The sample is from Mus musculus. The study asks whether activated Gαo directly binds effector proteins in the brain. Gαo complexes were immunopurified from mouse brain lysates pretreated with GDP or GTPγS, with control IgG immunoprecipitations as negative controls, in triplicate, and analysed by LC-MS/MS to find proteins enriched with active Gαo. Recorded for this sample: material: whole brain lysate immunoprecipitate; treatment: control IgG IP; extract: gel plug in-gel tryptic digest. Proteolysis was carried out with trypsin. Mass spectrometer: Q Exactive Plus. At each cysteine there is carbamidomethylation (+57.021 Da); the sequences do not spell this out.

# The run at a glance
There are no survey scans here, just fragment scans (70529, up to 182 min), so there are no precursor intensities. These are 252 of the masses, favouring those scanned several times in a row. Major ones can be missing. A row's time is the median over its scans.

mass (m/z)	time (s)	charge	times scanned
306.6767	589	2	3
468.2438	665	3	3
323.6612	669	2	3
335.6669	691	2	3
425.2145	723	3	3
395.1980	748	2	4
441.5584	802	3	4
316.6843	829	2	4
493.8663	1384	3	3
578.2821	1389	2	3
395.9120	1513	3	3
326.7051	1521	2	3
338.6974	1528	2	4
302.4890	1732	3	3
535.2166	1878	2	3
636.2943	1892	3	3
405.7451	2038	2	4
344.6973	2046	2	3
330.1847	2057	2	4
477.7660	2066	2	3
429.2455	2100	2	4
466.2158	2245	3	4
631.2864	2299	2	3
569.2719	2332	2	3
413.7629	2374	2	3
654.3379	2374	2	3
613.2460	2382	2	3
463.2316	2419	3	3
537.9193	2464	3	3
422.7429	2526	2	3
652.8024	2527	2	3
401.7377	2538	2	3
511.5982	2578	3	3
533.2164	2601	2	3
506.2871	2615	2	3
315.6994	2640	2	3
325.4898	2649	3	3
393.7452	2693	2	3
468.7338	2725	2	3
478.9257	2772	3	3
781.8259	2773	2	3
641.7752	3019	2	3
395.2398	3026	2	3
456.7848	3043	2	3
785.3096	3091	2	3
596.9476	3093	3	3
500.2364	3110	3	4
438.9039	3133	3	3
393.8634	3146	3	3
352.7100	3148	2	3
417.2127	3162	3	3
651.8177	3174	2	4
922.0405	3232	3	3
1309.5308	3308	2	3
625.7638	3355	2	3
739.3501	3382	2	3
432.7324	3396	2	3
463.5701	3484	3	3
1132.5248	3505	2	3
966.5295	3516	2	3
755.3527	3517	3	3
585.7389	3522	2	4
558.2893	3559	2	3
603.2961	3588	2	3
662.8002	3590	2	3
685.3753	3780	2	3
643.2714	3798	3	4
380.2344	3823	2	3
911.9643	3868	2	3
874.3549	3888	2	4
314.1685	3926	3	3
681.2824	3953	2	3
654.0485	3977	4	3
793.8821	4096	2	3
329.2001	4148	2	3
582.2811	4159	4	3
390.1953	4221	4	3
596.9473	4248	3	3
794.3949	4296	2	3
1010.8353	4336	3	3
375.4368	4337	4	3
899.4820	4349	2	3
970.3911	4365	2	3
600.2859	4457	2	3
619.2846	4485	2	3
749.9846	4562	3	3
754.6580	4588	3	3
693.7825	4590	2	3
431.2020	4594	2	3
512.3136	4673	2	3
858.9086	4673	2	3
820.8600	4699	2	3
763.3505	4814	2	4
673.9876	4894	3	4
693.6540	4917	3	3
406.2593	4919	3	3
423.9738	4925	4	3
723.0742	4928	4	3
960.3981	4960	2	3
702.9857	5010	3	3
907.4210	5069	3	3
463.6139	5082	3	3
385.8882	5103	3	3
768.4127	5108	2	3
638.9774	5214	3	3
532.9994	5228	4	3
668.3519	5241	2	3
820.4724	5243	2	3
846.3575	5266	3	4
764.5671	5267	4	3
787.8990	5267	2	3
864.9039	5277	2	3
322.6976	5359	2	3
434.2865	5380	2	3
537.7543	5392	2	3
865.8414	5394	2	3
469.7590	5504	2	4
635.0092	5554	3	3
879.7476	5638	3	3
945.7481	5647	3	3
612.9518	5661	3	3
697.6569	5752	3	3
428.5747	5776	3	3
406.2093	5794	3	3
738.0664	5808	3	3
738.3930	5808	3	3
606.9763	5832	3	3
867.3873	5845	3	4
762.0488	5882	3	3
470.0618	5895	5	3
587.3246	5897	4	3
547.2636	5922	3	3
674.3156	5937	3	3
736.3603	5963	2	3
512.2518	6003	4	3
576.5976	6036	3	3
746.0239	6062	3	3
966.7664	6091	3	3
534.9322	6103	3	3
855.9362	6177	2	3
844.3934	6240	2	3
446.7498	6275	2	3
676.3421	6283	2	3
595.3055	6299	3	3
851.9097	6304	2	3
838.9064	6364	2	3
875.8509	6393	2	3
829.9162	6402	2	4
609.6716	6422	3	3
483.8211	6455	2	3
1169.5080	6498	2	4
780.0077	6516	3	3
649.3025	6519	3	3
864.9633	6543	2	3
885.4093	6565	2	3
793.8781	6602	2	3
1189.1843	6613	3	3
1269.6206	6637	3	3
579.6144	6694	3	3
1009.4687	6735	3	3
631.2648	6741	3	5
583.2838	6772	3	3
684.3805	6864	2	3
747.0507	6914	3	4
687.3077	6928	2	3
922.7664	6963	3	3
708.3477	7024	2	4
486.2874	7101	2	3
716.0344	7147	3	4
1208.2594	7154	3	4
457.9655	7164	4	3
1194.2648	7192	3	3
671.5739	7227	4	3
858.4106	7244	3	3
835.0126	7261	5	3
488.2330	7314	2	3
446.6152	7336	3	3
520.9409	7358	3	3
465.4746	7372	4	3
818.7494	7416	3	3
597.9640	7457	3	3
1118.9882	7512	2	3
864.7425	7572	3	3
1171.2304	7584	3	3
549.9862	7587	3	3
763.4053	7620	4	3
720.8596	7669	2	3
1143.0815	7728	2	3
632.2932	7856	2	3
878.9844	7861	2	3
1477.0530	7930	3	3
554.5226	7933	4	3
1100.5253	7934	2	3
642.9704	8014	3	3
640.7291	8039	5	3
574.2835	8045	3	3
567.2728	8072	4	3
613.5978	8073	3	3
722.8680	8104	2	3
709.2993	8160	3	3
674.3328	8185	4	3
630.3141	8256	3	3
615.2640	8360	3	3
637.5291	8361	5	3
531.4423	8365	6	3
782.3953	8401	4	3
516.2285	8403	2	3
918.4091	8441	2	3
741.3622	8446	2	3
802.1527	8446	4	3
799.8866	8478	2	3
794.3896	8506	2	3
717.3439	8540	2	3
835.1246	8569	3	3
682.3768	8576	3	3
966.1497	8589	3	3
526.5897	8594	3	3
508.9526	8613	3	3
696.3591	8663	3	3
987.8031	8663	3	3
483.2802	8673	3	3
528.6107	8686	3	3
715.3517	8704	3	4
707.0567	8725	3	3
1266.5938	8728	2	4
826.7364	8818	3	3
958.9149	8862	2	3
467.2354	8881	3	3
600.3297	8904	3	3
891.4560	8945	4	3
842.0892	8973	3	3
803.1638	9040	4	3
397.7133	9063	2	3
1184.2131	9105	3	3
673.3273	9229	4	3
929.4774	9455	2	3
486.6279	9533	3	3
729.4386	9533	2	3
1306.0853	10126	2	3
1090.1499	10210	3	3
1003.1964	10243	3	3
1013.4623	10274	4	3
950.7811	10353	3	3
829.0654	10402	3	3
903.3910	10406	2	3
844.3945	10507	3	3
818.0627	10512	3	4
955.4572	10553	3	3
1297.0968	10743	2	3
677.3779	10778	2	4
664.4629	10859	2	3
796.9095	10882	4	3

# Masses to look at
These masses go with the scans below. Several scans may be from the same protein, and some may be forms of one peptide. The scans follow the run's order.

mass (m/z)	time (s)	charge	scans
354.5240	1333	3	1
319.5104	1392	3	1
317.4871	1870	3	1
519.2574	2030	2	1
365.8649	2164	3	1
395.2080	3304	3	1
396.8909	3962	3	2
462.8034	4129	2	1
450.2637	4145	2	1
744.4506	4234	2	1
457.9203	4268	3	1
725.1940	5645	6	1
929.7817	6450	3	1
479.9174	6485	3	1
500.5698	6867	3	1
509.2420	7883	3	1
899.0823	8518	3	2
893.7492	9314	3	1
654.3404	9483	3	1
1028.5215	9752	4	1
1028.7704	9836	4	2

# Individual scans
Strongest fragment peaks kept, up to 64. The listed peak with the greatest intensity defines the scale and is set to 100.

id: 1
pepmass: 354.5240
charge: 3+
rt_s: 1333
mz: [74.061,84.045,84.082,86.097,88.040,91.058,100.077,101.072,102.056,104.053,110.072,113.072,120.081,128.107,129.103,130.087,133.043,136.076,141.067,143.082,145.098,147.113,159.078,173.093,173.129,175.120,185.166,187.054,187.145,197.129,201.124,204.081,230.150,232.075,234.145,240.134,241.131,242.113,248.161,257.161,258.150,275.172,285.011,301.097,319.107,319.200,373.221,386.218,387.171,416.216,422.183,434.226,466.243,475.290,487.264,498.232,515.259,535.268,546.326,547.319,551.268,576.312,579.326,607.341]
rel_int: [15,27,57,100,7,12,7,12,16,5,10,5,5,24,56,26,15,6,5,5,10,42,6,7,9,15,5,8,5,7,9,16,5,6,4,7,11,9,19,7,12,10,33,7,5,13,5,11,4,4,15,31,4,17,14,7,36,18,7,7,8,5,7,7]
Putative IDs:
1. TRQELDATK, probability 0.99
Ions assigned: 147.113 y(1) +K, 74.061 y(1)++, 248.161 y(2) +T, 319.200 y(3) +A, 434.226 y(4) +D, 547.319 y(5) +L, 386.218 b(3) +TRQ, 515.259 b(4) +E, 129.103 y(1)-H2O, 130.087 y(1)-NH3, 230.150 y(2)-H2O, 416.216 y(4)-H2O, 241.131 b(2)-NH3, 498.232 b(4)-NH3, 487.264 a(4), 84.045 imm E-H2O, 84.082 imm K-NH3, 86.097 imm L/I, 88.040 imm D, 101.072 imm Q, 102.056 imm E

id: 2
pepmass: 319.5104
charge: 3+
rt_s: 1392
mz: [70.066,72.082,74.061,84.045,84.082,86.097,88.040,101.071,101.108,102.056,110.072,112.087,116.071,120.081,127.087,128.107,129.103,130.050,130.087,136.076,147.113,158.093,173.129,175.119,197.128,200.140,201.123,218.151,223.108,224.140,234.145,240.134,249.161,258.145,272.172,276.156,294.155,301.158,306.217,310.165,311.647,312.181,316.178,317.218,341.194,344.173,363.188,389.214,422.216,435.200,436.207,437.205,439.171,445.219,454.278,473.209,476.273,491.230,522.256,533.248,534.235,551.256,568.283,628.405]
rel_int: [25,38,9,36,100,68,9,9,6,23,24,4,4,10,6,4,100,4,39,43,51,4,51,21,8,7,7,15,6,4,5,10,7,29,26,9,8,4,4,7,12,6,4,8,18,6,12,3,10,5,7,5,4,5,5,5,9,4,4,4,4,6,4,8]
Putative IDs:
1. KHTNSLEK, probability 0.95
Ions assigned: 147.113 y(1) +K, 74.061 y(1)++, 276.156 y(2) +E, 476.273 y(4) +SL, 568.283 b(5), 129.103 y(1)-H2O, 130.087 y(1)-NH3, 258.145 y(2)-H2O, 551.256 b(5)-NH3, 101.108 a(1), 84.045 imm E-H2O, 84.082 imm K-NH3, 86.097 imm L/I, 102.056 imm E, 110.072 imm H

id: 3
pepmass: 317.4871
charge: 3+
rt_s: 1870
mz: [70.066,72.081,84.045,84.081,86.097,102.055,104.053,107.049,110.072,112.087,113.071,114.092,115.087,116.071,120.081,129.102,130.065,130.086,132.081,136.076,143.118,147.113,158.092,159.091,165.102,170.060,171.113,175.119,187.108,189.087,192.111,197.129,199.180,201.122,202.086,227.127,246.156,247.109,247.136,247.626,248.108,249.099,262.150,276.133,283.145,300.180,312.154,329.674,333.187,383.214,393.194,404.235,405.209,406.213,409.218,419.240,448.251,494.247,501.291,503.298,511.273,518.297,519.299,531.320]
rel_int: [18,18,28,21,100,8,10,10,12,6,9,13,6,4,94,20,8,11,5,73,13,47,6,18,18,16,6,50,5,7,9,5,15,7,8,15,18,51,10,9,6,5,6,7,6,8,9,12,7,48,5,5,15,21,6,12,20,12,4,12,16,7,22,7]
Putative IDs:
1. EYFQHAR, probability 0.99
Ions assigned: 175.119 y(1) +R, 246.156 y(2) +A, 383.214 y(3) +H, 192.111 y(3)++, 511.273 y(4) +Q, 329.674 y(5)++ +F, 158.092 y(1)-NH3, 494.247 y(4)-NH3, 247.626 y(4)-NH3++, 102.055 a(1), 84.045 imm E-H2O, 110.072 imm H, 112.087 imm R-NH3, 120.081 imm F, 136.076 imm Y

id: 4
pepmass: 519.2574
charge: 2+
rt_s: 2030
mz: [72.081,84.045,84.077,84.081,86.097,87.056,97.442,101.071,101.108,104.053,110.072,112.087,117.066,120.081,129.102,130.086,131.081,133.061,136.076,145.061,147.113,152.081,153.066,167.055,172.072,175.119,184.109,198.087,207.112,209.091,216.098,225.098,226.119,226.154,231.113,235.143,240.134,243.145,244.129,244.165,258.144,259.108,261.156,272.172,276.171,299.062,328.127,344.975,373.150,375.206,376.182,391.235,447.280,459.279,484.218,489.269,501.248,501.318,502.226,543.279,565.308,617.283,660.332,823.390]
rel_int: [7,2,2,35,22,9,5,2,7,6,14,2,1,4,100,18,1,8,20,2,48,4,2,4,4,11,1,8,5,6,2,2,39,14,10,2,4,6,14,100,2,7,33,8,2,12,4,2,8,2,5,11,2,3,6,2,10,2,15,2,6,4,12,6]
Putative IDs: no confident match

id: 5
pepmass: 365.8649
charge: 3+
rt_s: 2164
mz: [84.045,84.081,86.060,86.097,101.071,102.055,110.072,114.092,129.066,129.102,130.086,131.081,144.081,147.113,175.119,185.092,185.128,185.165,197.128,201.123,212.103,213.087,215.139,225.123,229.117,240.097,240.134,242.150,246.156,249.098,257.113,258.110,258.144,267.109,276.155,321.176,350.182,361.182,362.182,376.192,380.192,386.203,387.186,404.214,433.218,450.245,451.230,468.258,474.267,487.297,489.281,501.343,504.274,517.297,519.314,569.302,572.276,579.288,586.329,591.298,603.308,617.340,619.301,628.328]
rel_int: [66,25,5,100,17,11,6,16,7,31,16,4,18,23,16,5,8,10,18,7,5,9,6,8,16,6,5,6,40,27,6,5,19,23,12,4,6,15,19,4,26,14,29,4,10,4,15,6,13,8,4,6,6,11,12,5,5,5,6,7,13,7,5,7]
Putative IDs:
1. EHLAQLQEK, probability 0.99
Ions assigned: 147.113 y(1) +K, 276.155 y(2) +E, 404.214 y(3) +Q, 517.297 y(4) +L, 267.109 b(2) +EH, 380.192 b(3) +L, 451.230 b(4) +A, 579.288 b(5) +Q, 129.102 y(1)-H2O, 130.086 y(1)-NH3, 258.144 y(2)-H2O, 386.203 y(3)-H2O, 387.186 y(3)-NH3, 628.328 y(5)-NH3, 249.098 b(2)-H2O, 362.182 b(3)-H2O, 433.218 b(4)-H2O, 102.055 a(1), 185.128 internal LA, 240.097 internal QE-H2O, 242.150 internal QL, 258.110 internal QE, 450.245 internal HLAQ, 84.045 imm E-H2O, 84.081 imm K-NH3, 86.097 imm L/I, 101.071 imm Q, 110.072 imm H

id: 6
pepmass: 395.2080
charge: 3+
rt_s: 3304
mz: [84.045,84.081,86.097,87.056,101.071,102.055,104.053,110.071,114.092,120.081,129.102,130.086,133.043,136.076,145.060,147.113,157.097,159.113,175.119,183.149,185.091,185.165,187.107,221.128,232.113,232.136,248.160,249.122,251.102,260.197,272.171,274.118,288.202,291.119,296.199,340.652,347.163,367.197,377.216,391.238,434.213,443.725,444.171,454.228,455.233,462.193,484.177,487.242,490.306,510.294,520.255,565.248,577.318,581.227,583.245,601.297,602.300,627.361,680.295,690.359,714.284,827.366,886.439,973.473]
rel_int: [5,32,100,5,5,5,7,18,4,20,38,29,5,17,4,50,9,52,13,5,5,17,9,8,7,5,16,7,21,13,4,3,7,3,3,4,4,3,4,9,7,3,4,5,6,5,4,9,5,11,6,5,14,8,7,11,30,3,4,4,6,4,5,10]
Putative IDs:
1. LPSGSDHVMLK, probability 0.99
Ions assigned: 147.113 y(1) +K, 260.197 y(2) +L, 391.238 y(3) +M, 490.306 y(4) +V, 627.361 y(5) +H, 886.439 y(8) +GSD, 443.725 y(8)++, 973.473 y(9) +S, 487.242 y(9)++, 129.102 y(1)-H2O, 130.086 y(1)-NH3, 183.149 a(2), 444.171 internal PSGSD, 581.227 internal PSGSDH, 84.081 imm K-NH3, 86.097 imm L/I, 104.053 imm M, 110.071 imm H

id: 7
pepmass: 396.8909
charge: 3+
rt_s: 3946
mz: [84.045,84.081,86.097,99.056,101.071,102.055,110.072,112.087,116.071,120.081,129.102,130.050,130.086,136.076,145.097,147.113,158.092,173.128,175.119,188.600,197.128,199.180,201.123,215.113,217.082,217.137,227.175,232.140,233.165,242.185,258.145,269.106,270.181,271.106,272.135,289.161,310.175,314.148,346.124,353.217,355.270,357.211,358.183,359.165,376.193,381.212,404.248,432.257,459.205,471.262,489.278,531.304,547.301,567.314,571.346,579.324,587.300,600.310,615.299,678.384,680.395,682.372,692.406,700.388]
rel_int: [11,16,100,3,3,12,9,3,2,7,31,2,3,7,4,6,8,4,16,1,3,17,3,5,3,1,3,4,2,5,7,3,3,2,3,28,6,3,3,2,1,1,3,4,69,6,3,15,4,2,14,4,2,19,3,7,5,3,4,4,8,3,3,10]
Putative IDs:
1. LKLSEELSGGR, probability 0.98
Ions assigned: 175.119 y(1) +R, 232.140 y(2) +G, 289.161 y(3) +G, 376.193 y(4) +S, 188.600 y(4)++, 489.278 y(5) +L, 242.185 b(2) +LK, 355.270 b(3) +L, 571.346 b(5) +SE, 700.388 b(6) +E, 158.092 y(1)-NH3, 215.113 y(2)-NH3, 272.135 y(3)-NH3, 358.183 y(4)-H2O, 359.165 y(4)-NH3, 471.262 y(5)-H2O, 600.310 y(6)-H2O, 682.372 b(6)-H2O, 173.128 internal LS-CO, 201.123 internal LS, 217.082 internal SE, 258.145 internal LSG, 346.124 internal SEE, 84.045 imm E-H2O, 84.081 imm K-NH3, 86.097 imm L/I, 102.055 imm E, 112.087 imm R-NH3

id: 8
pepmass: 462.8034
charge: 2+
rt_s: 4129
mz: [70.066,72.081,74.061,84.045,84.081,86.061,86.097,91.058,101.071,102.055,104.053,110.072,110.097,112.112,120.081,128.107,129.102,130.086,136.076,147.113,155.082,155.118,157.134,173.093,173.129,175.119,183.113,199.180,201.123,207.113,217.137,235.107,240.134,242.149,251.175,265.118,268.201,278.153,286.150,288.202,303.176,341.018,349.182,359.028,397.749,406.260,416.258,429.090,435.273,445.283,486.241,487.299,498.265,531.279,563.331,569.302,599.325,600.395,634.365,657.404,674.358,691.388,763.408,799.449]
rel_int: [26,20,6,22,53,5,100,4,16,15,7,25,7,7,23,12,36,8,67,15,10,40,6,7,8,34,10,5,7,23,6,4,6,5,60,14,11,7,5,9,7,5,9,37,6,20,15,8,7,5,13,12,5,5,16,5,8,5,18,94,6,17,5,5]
Putative IDs:
1. KPVLALQR, probability 0.95
Ions assigned: 175.119 y(1) +R, 303.176 y(2) +Q, 416.258 y(3) +L, 487.299 y(4) +A, 286.150 y(2)-NH3, 70.066 imm P, 72.081 imm V, 84.045 imm Q-NH3, 84.081 imm K-NH3, 86.097 imm L/I, 101.071 imm Q

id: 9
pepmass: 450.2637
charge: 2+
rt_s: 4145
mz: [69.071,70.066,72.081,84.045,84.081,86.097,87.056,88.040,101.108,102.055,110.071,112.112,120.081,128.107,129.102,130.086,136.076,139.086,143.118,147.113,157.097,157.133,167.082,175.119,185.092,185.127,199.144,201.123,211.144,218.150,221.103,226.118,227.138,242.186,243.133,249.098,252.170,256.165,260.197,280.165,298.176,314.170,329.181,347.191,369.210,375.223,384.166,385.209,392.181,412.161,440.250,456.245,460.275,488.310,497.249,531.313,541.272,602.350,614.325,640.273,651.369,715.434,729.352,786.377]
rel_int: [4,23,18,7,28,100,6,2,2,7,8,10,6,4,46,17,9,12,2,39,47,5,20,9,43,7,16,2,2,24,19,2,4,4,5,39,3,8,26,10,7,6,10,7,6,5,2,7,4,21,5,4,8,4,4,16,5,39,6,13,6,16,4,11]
Putative IDs:
1. SPLDQVLK, probability 0.98
Ions assigned: 147.113 y(1) +K, 260.197 y(2) +L, 602.350 y(5) +DQV, 715.434 y(6) +L, 185.092 b(2) +SP, 298.176 b(3) +L, 129.102 y(1)-H2O, 130.086 y(1)-NH3, 242.186 y(2)-H2O, 167.082 b(2)-H2O, 280.165 b(3)-H2O, 157.097 a(2), 211.144 internal PL, 456.245 internal LDQV, 70.066 imm P, 72.081 imm V, 84.045 imm Q-NH3, 84.081 imm K-NH3, 86.097 imm L/I, 88.040 imm D, 101.108 imm K

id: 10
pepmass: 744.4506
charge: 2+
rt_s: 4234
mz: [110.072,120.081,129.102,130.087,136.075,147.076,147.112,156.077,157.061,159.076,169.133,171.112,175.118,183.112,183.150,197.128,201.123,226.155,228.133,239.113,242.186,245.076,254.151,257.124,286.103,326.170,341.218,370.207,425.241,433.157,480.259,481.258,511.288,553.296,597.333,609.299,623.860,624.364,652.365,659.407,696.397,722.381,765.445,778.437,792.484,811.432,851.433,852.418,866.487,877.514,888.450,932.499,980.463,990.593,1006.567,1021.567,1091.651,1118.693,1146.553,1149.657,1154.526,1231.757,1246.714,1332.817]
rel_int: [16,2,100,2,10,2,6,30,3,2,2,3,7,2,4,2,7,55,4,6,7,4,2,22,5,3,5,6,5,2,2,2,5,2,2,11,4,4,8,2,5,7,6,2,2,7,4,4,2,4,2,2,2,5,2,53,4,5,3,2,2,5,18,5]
Putative IDs:
1. LKPKPIDVQVITH, probability 0.99
Ions assigned: 156.077 y(1) +H, 257.124 y(2) +T, 370.207 y(3) +I, 597.333 y(5) +QV, 696.397 y(6) +V, 811.432 y(7) +D, 1021.567 y(9) +PI, 511.288 y(9)++, 1149.657 y(10) +K, 1246.714 y(11) +P, 623.860 y(11)++, 242.186 b(2) +LK, 792.484 b(7), 1118.693 b(10) +VQV, 1231.757 b(11) +I, 1332.817 b(12) +T, 239.113 y(2)-H2O, 326.170 internal PID, 341.218 internal QVI, 425.241 internal PIDV, 553.296 internal PIDVQ, 652.365 internal PIDVQV, 110.072 imm H, 624.364 y(11)++ iso1

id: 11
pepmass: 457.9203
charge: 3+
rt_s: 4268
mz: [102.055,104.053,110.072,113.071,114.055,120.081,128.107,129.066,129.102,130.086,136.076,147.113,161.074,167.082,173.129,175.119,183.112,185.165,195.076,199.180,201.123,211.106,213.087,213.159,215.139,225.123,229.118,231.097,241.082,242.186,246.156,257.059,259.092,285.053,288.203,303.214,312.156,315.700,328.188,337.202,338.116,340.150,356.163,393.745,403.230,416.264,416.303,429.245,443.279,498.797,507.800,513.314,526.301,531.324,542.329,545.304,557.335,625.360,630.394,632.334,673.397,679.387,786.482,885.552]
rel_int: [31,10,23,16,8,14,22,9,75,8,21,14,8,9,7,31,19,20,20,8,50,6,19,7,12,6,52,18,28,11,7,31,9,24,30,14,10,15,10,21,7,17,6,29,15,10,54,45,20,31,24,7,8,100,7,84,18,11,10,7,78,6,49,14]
Putative IDs:
1. EEVEVLKEQIR, probability 0.99
Ions assigned: 175.119 y(1) +R, 288.203 y(2) +I, 416.264 y(3) +Q, 545.304 y(4) +E, 673.397 y(5) +K, 337.202 y(5)++, 786.482 y(6) +L, 393.745 y(6)++, 885.552 y(7) +V, 443.279 y(7)++, 507.800 y(8)++ +E, 557.335 y(9)++ +V, 259.092 b(2) +EE, 498.797 y(8)-H2O++, 241.082 b(2)-H2O, 340.150 b(3)-H2O, 102.055 a(1), 231.097 a(2), 328.188 internal VEV

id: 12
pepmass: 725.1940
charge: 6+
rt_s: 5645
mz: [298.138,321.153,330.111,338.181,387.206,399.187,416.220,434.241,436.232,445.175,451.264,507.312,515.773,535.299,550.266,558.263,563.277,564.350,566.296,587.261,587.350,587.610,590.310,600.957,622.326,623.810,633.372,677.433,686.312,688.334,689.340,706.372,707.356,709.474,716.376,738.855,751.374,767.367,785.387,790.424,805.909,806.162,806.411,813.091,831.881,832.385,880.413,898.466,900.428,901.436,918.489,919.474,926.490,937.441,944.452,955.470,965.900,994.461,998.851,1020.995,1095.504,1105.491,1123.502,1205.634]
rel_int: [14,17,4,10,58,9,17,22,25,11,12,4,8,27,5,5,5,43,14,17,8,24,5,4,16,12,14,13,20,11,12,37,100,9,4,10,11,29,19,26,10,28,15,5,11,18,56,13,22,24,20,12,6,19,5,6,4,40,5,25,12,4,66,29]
Putative IDs: no reliable match

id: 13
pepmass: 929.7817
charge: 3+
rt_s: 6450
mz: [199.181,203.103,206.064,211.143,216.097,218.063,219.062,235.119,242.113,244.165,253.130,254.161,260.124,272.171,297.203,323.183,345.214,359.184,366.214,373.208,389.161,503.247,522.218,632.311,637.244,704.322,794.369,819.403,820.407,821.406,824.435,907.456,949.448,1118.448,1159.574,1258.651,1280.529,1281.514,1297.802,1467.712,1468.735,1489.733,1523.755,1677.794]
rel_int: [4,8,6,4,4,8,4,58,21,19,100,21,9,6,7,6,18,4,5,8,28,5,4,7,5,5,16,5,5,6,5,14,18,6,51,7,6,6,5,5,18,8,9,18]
Putative IDs: unknown

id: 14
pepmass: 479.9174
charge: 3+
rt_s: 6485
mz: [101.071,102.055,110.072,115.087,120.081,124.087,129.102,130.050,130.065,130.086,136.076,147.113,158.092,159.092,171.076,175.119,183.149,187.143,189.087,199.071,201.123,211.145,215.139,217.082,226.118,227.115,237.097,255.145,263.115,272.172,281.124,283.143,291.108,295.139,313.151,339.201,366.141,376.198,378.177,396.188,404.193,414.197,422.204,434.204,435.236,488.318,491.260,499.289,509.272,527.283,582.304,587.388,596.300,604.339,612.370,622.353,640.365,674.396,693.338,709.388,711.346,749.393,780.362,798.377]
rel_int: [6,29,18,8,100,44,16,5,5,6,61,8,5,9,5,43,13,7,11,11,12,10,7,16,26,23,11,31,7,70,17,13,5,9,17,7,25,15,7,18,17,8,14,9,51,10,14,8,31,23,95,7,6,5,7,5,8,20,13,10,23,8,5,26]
Putative IDs:
1. IPQSTLSEFYPR, probability 0.99
Ions assigned: 175.119 y(1) +R, 272.172 y(2) +P, 435.236 y(3) +Y, 582.304 y(4) +F, 711.346 y(5) +E, 798.377 y(6) +S, 211.145 b(2) +IP, 339.201 b(3) +Q, 527.283 b(5) +ST, 640.365 b(6) +L, 158.092 y(1)-NH3, 255.145 y(2)-NH3, 283.143 y(4)-NH3++, 693.338 y(5)-H2O, 780.362 y(6)-H2O, 509.272 b(5)-H2O, 622.353 b(6)-H2O, 709.388 b(7)-H2O, 183.149 a(2), 499.289 a(5), 612.370 a(6), 171.076 internal ST-H2O, 187.143 internal TL-CO, 189.087 internal ST, 199.071 internal SE-H2O, 201.123 internal LS, 215.139 internal TL, 217.082 internal SE, 226.118 internal PQ, 295.139 internal PQS-H2O, 313.151 internal PQS, 414.197 internal PQST, 101.071 imm Q, 102.055 imm E, 120.081 imm F, 136.076 imm Y

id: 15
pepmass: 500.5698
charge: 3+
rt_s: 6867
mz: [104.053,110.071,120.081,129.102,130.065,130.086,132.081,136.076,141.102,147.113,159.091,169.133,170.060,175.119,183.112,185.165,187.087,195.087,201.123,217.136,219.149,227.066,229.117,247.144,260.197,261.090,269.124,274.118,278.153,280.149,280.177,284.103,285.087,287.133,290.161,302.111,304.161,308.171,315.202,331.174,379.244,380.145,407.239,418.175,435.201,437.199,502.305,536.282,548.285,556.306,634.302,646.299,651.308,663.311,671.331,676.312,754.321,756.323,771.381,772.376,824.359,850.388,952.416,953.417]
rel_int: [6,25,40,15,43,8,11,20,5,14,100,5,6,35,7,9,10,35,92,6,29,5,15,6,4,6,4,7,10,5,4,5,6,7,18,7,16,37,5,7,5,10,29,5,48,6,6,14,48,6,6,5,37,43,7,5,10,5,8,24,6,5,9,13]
Putative IDs:
1. HGIVEDWDLMER, probability 0.99
Ions assigned: 175.119 y(1) +R, 304.161 y(2) +E, 435.201 y(3) +M, 548.285 y(4) +L, 663.311 y(5) +D, 195.087 b(2) +HG, 308.171 b(3) +I, 407.239 b(4) +V, 536.282 b(5) +E, 651.308 b(6) +D, 952.416 b(8) +WD, 287.133 y(2)-NH3, 418.175 y(3)-NH3, 290.161 b(3)-H2O, 280.177 a(3), 379.244 a(4), 201.123 internal VE-CO, 229.117 internal VE, 261.090 internal ME, 274.118 internal DW-CO, 302.111 internal DW, 104.053 imm M, 110.071 imm H, 159.091 imm W

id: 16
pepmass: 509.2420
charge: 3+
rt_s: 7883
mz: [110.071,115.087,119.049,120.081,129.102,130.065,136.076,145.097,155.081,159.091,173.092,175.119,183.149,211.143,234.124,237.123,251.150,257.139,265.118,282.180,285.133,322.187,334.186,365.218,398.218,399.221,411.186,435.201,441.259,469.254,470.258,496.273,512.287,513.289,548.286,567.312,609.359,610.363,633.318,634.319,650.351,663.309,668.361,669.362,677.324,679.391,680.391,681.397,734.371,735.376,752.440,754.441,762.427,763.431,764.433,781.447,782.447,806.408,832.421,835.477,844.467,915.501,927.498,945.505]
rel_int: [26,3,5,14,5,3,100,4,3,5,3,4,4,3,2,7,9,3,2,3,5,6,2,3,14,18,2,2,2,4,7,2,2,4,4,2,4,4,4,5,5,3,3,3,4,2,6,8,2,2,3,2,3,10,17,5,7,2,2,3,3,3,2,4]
Putative IDs:
1. (+26.02)-HGIVEDWDLMER, probability 0.40
Ions assigned: 175.119 y(1) +R, 435.201 y(3) +ME, 548.286 y(4) +L, 663.309 y(5) +D, 334.186 b(3) +(+26.02)-HGI, 677.324 b(6) +VED, 110.071 imm H, 159.091 imm W

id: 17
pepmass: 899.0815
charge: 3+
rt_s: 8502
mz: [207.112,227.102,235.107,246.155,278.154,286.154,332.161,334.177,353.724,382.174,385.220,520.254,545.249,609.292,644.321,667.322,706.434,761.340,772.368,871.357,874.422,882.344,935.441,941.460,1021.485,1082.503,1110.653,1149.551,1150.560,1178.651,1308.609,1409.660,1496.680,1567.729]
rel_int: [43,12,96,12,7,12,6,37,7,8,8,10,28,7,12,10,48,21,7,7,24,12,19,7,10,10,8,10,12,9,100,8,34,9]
Putative IDs:
1. YAVWFGGSM(+15.99)LASTPEFYQVCHTK, probability 0.99
Ions assigned: 385.220 y(3) +HTK, 545.249 y(4) +C, 644.321 y(5) +V, 772.368 y(6) +Q, 935.441 y(7) +Y, 1082.503 y(8) +F, 1308.609 y(10) +PE, 1409.660 y(11) +T, 1496.680 y(12) +S, 1567.729 y(13) +A, 235.107 b(2) +YA, 334.177 b(3) +V, 520.254 b(4) +W, 667.322 b(5) +F, 207.112 a(2), 227.102 internal PE, 286.154 internal VW, 332.161 internal M(+15.99)LA

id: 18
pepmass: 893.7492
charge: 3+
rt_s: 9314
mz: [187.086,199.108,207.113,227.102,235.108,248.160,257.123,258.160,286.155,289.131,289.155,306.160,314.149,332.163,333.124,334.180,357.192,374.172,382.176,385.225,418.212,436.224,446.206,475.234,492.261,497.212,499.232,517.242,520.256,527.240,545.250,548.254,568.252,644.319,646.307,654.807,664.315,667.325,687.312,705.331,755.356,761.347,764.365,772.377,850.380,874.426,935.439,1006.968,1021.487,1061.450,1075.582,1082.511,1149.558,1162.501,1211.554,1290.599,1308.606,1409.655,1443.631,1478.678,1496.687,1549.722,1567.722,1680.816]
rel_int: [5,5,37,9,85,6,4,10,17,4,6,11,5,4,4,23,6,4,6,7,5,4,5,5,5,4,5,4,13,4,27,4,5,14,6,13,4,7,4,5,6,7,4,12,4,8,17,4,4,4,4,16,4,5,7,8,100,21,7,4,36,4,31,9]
Against scan 17, this peptide measures about 16.00 Da lighter. Recurring here: that scan's y(5), y(6), y(7), y(8), y(10), y(11), y(12) and y(13).
Putative IDs:
1. YAVWFGGSMLASTPEFYQVCHTK, probability 0.99
Ions assigned: 248.160 y(2) +TK, 545.250 y(4) +CH, 644.319 y(5) +V, 772.377 y(6) +Q, 935.439 y(7) +Y, 1082.511 y(8) +F, 1211.554 y(9) +E, 1308.606 y(10) +P, 654.807 y(10)++, 1409.655 y(11) +T, 705.331 y(11)++, 1496.687 y(12) +S, 1567.722 y(13) +A, 1680.816 y(14) +L, 1006.968 y(18)++, 235.108 b(2) +YA, 334.180 b(3) +V, 520.256 b(4) +W, 667.325 b(5) +F, 527.240 y(4)-H2O, 314.149 y(5)-NH3++, 755.356 y(6)-NH3, 1290.599 y(10)-H2O, 1478.678 y(12)-H2O, 1549.722 y(13)-H2O, 207.113 a(2), 492.261 a(4), 199.108 internal TP, 227.102 internal PE, 258.160 internal VW-CO, 286.155 internal VW, 332.163 internal SML, 333.124 internal GGSM, 357.192 internal AVW, 374.172 internal PEF, 764.365 internal PEFYQV

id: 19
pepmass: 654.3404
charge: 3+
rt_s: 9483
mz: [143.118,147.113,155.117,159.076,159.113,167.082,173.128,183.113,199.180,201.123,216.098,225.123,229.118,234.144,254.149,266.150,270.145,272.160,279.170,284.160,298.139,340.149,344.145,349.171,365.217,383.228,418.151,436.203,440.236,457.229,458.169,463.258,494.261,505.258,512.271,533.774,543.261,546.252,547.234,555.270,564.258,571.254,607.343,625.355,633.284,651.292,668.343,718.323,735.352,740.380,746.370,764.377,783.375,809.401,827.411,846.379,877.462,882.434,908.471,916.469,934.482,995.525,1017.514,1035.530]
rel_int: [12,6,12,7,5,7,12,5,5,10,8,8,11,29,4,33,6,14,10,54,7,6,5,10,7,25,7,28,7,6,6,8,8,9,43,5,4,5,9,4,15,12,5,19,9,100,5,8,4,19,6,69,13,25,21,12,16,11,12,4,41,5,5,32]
Putative IDs:
1. VPSVLTSHSSKM(+15.99)EAGISSK, probability 0.90
Ions assigned: 147.113 y(1) +K, 234.144 y(2) +S, 284.160 b(3) +VPS, 383.228 b(4) +V, 764.377 b(15)++, 266.150 b(3)-H2O, 365.217 b(4)-H2O

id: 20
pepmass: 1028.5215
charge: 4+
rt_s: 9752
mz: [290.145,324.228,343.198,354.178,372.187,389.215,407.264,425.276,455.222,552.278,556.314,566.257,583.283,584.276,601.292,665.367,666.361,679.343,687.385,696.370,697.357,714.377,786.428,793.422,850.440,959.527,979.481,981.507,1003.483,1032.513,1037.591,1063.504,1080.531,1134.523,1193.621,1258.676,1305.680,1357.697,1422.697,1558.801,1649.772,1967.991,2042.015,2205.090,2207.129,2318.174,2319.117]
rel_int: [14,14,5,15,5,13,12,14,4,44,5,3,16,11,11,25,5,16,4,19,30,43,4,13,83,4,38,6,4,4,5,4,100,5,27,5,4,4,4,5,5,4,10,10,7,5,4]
Putative IDs:
1. NGSITQIPILTMPNDDITHPIPDLTGYITEGQIYVDR, probability 0.90
Ions assigned: 290.145 y(2) +DR, 389.215 y(3) +V, 552.278 y(4) +Y, 665.367 y(5) +I, 793.422 y(6) +Q, 850.440 y(7) +G, 979.481 y(8) +E, 1080.531 y(9) +T, 1193.621 y(10) +I, 372.187 b(4), 601.292 b(6) +TQ, 714.377 b(7) +I, 1037.591 b(10) +PIL, 1063.504 y(9)-NH3, 354.178 b(4)-H2O, 455.222 b(5)-H2O, 583.283 b(6)-H2O, 696.370 b(7)-H2O, 697.357 b(7)-NH3, 324.228 internal IPI, 343.198 internal ITQ, 425.276 internal PILT, 556.314 internal PILTM

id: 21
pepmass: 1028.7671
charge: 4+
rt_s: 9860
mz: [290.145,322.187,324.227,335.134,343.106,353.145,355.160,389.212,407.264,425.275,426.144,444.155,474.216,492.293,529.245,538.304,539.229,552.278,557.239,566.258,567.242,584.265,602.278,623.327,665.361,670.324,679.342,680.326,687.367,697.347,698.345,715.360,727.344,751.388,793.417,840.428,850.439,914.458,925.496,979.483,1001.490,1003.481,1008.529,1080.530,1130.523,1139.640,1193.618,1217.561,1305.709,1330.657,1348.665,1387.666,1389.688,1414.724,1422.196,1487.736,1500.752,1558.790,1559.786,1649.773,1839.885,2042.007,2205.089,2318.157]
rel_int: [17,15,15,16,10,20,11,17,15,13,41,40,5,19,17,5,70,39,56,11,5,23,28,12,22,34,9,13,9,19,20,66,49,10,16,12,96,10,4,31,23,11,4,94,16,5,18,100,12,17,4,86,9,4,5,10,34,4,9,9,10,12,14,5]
Against scan 20, the neutral mass is about 0.98 Da heavier. Recurring here: that scan's y(3), y(4), y(5), y(6), y(7), y(8), y(9) and y(10). Shifted by that mass: that scan's b(6) to 602.278, b(7) to 715.360.
Putative IDs:
1. N(+0.98)GSITQIPILTMPNDDITHPIPDLTGYITEGQIYVDR, probability 0.85
Ions assigned: 290.145 y(2) +DR, 389.212 y(3) +V, 552.278 y(4) +Y, 665.361 y(5) +I, 793.417 y(6) +Q, 850.439 y(7) +G, 979.483 y(8) +E, 1080.530 y(9) +T, 1193.618 y(10) +I, 474.216 b(5), 602.278 b(6) +Q, 715.360 b(7) +I, 925.496 b(9) +PI, 670.324 y(11)-NH3++, 355.160 b(4)-H2O, 584.265 b(6)-H2O, 697.347 b(7)-H2O, 687.367 a(7), 324.227 internal IPI, 425.275 internal PILT

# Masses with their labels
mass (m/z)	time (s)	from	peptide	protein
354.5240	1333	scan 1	TRQELDATK	Erc2
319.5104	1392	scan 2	KHTNSLEK	Abcc3
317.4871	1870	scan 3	EYFQHAR	Phyhip
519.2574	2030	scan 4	unlabelled	-
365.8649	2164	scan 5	EHLAQLQEK	Phyhip
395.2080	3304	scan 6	LPSGSDHVMLK	Ncam1
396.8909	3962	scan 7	LKLSEELSGGR	Actr3
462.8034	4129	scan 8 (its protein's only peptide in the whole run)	KPVLALQR	Lig3 (rests on one peptide)
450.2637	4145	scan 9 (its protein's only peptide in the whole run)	SPLDQVLK	Pxdc1 (rests on one peptide)
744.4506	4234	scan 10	LKPKPIDVQVITH	Actr3
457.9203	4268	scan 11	EEVEVLKEQIR	Tsc22d4 (or a close relative)
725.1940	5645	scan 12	unlabelled	-
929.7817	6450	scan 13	unlabelled	-
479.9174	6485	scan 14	IPQSTLSEFYPR	Atp6v1b2
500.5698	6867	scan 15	HGIVEDWDLMER	Actr3 (or a close relative)
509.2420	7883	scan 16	(+26.02)-HGIVEDWDLMER (only a guess)	Actr3 (or a close relative), if the peptide is right
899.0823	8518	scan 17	YAVWFGGSM(+15.99)LASTPEFYQVCHTK	Actr3
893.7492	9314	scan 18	YAVWFGGSMLASTPEFYQVCHTK	Actr3
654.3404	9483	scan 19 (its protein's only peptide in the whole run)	VPSVLTSHSSKM(+15.99)EAGISSK	Il1bos (rests on one peptide)
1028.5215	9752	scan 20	NGSITQIPILTMPNDDITHPIPDLTGYITEGQIYVDR	Atp6v1b2
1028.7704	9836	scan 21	N(+0.98)GSITQIPILTMPNDDITHPIPDLTGYITEGQIYVDR	Atp6v1b2

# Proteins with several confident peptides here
- Scans 3 and 5: 2 peptides of Phytanoyl-CoA hydroxylase-interacting protein (Phyhip, Q8K0S0). These scans cover residues 118-126 and 147-153 of its 330 residues.
- Scans 7, 10, 15, 17 and 18: 4 peptides of Actin-related protein 3 (Actr3, Q99JY9). These scans cover residues 80-91, 347-370 and 375-397 of its 418 residues. 1 of the peptides could also come from a close relative. Scan 16 may belong here too.
- Scans 14, 20 and 21: 2 peptides of V-type proton ATPase subunit B, brain isoform (Atp6v1b2, P62814). These scans cover residues 345-381 and 495-506 of its 511 residues.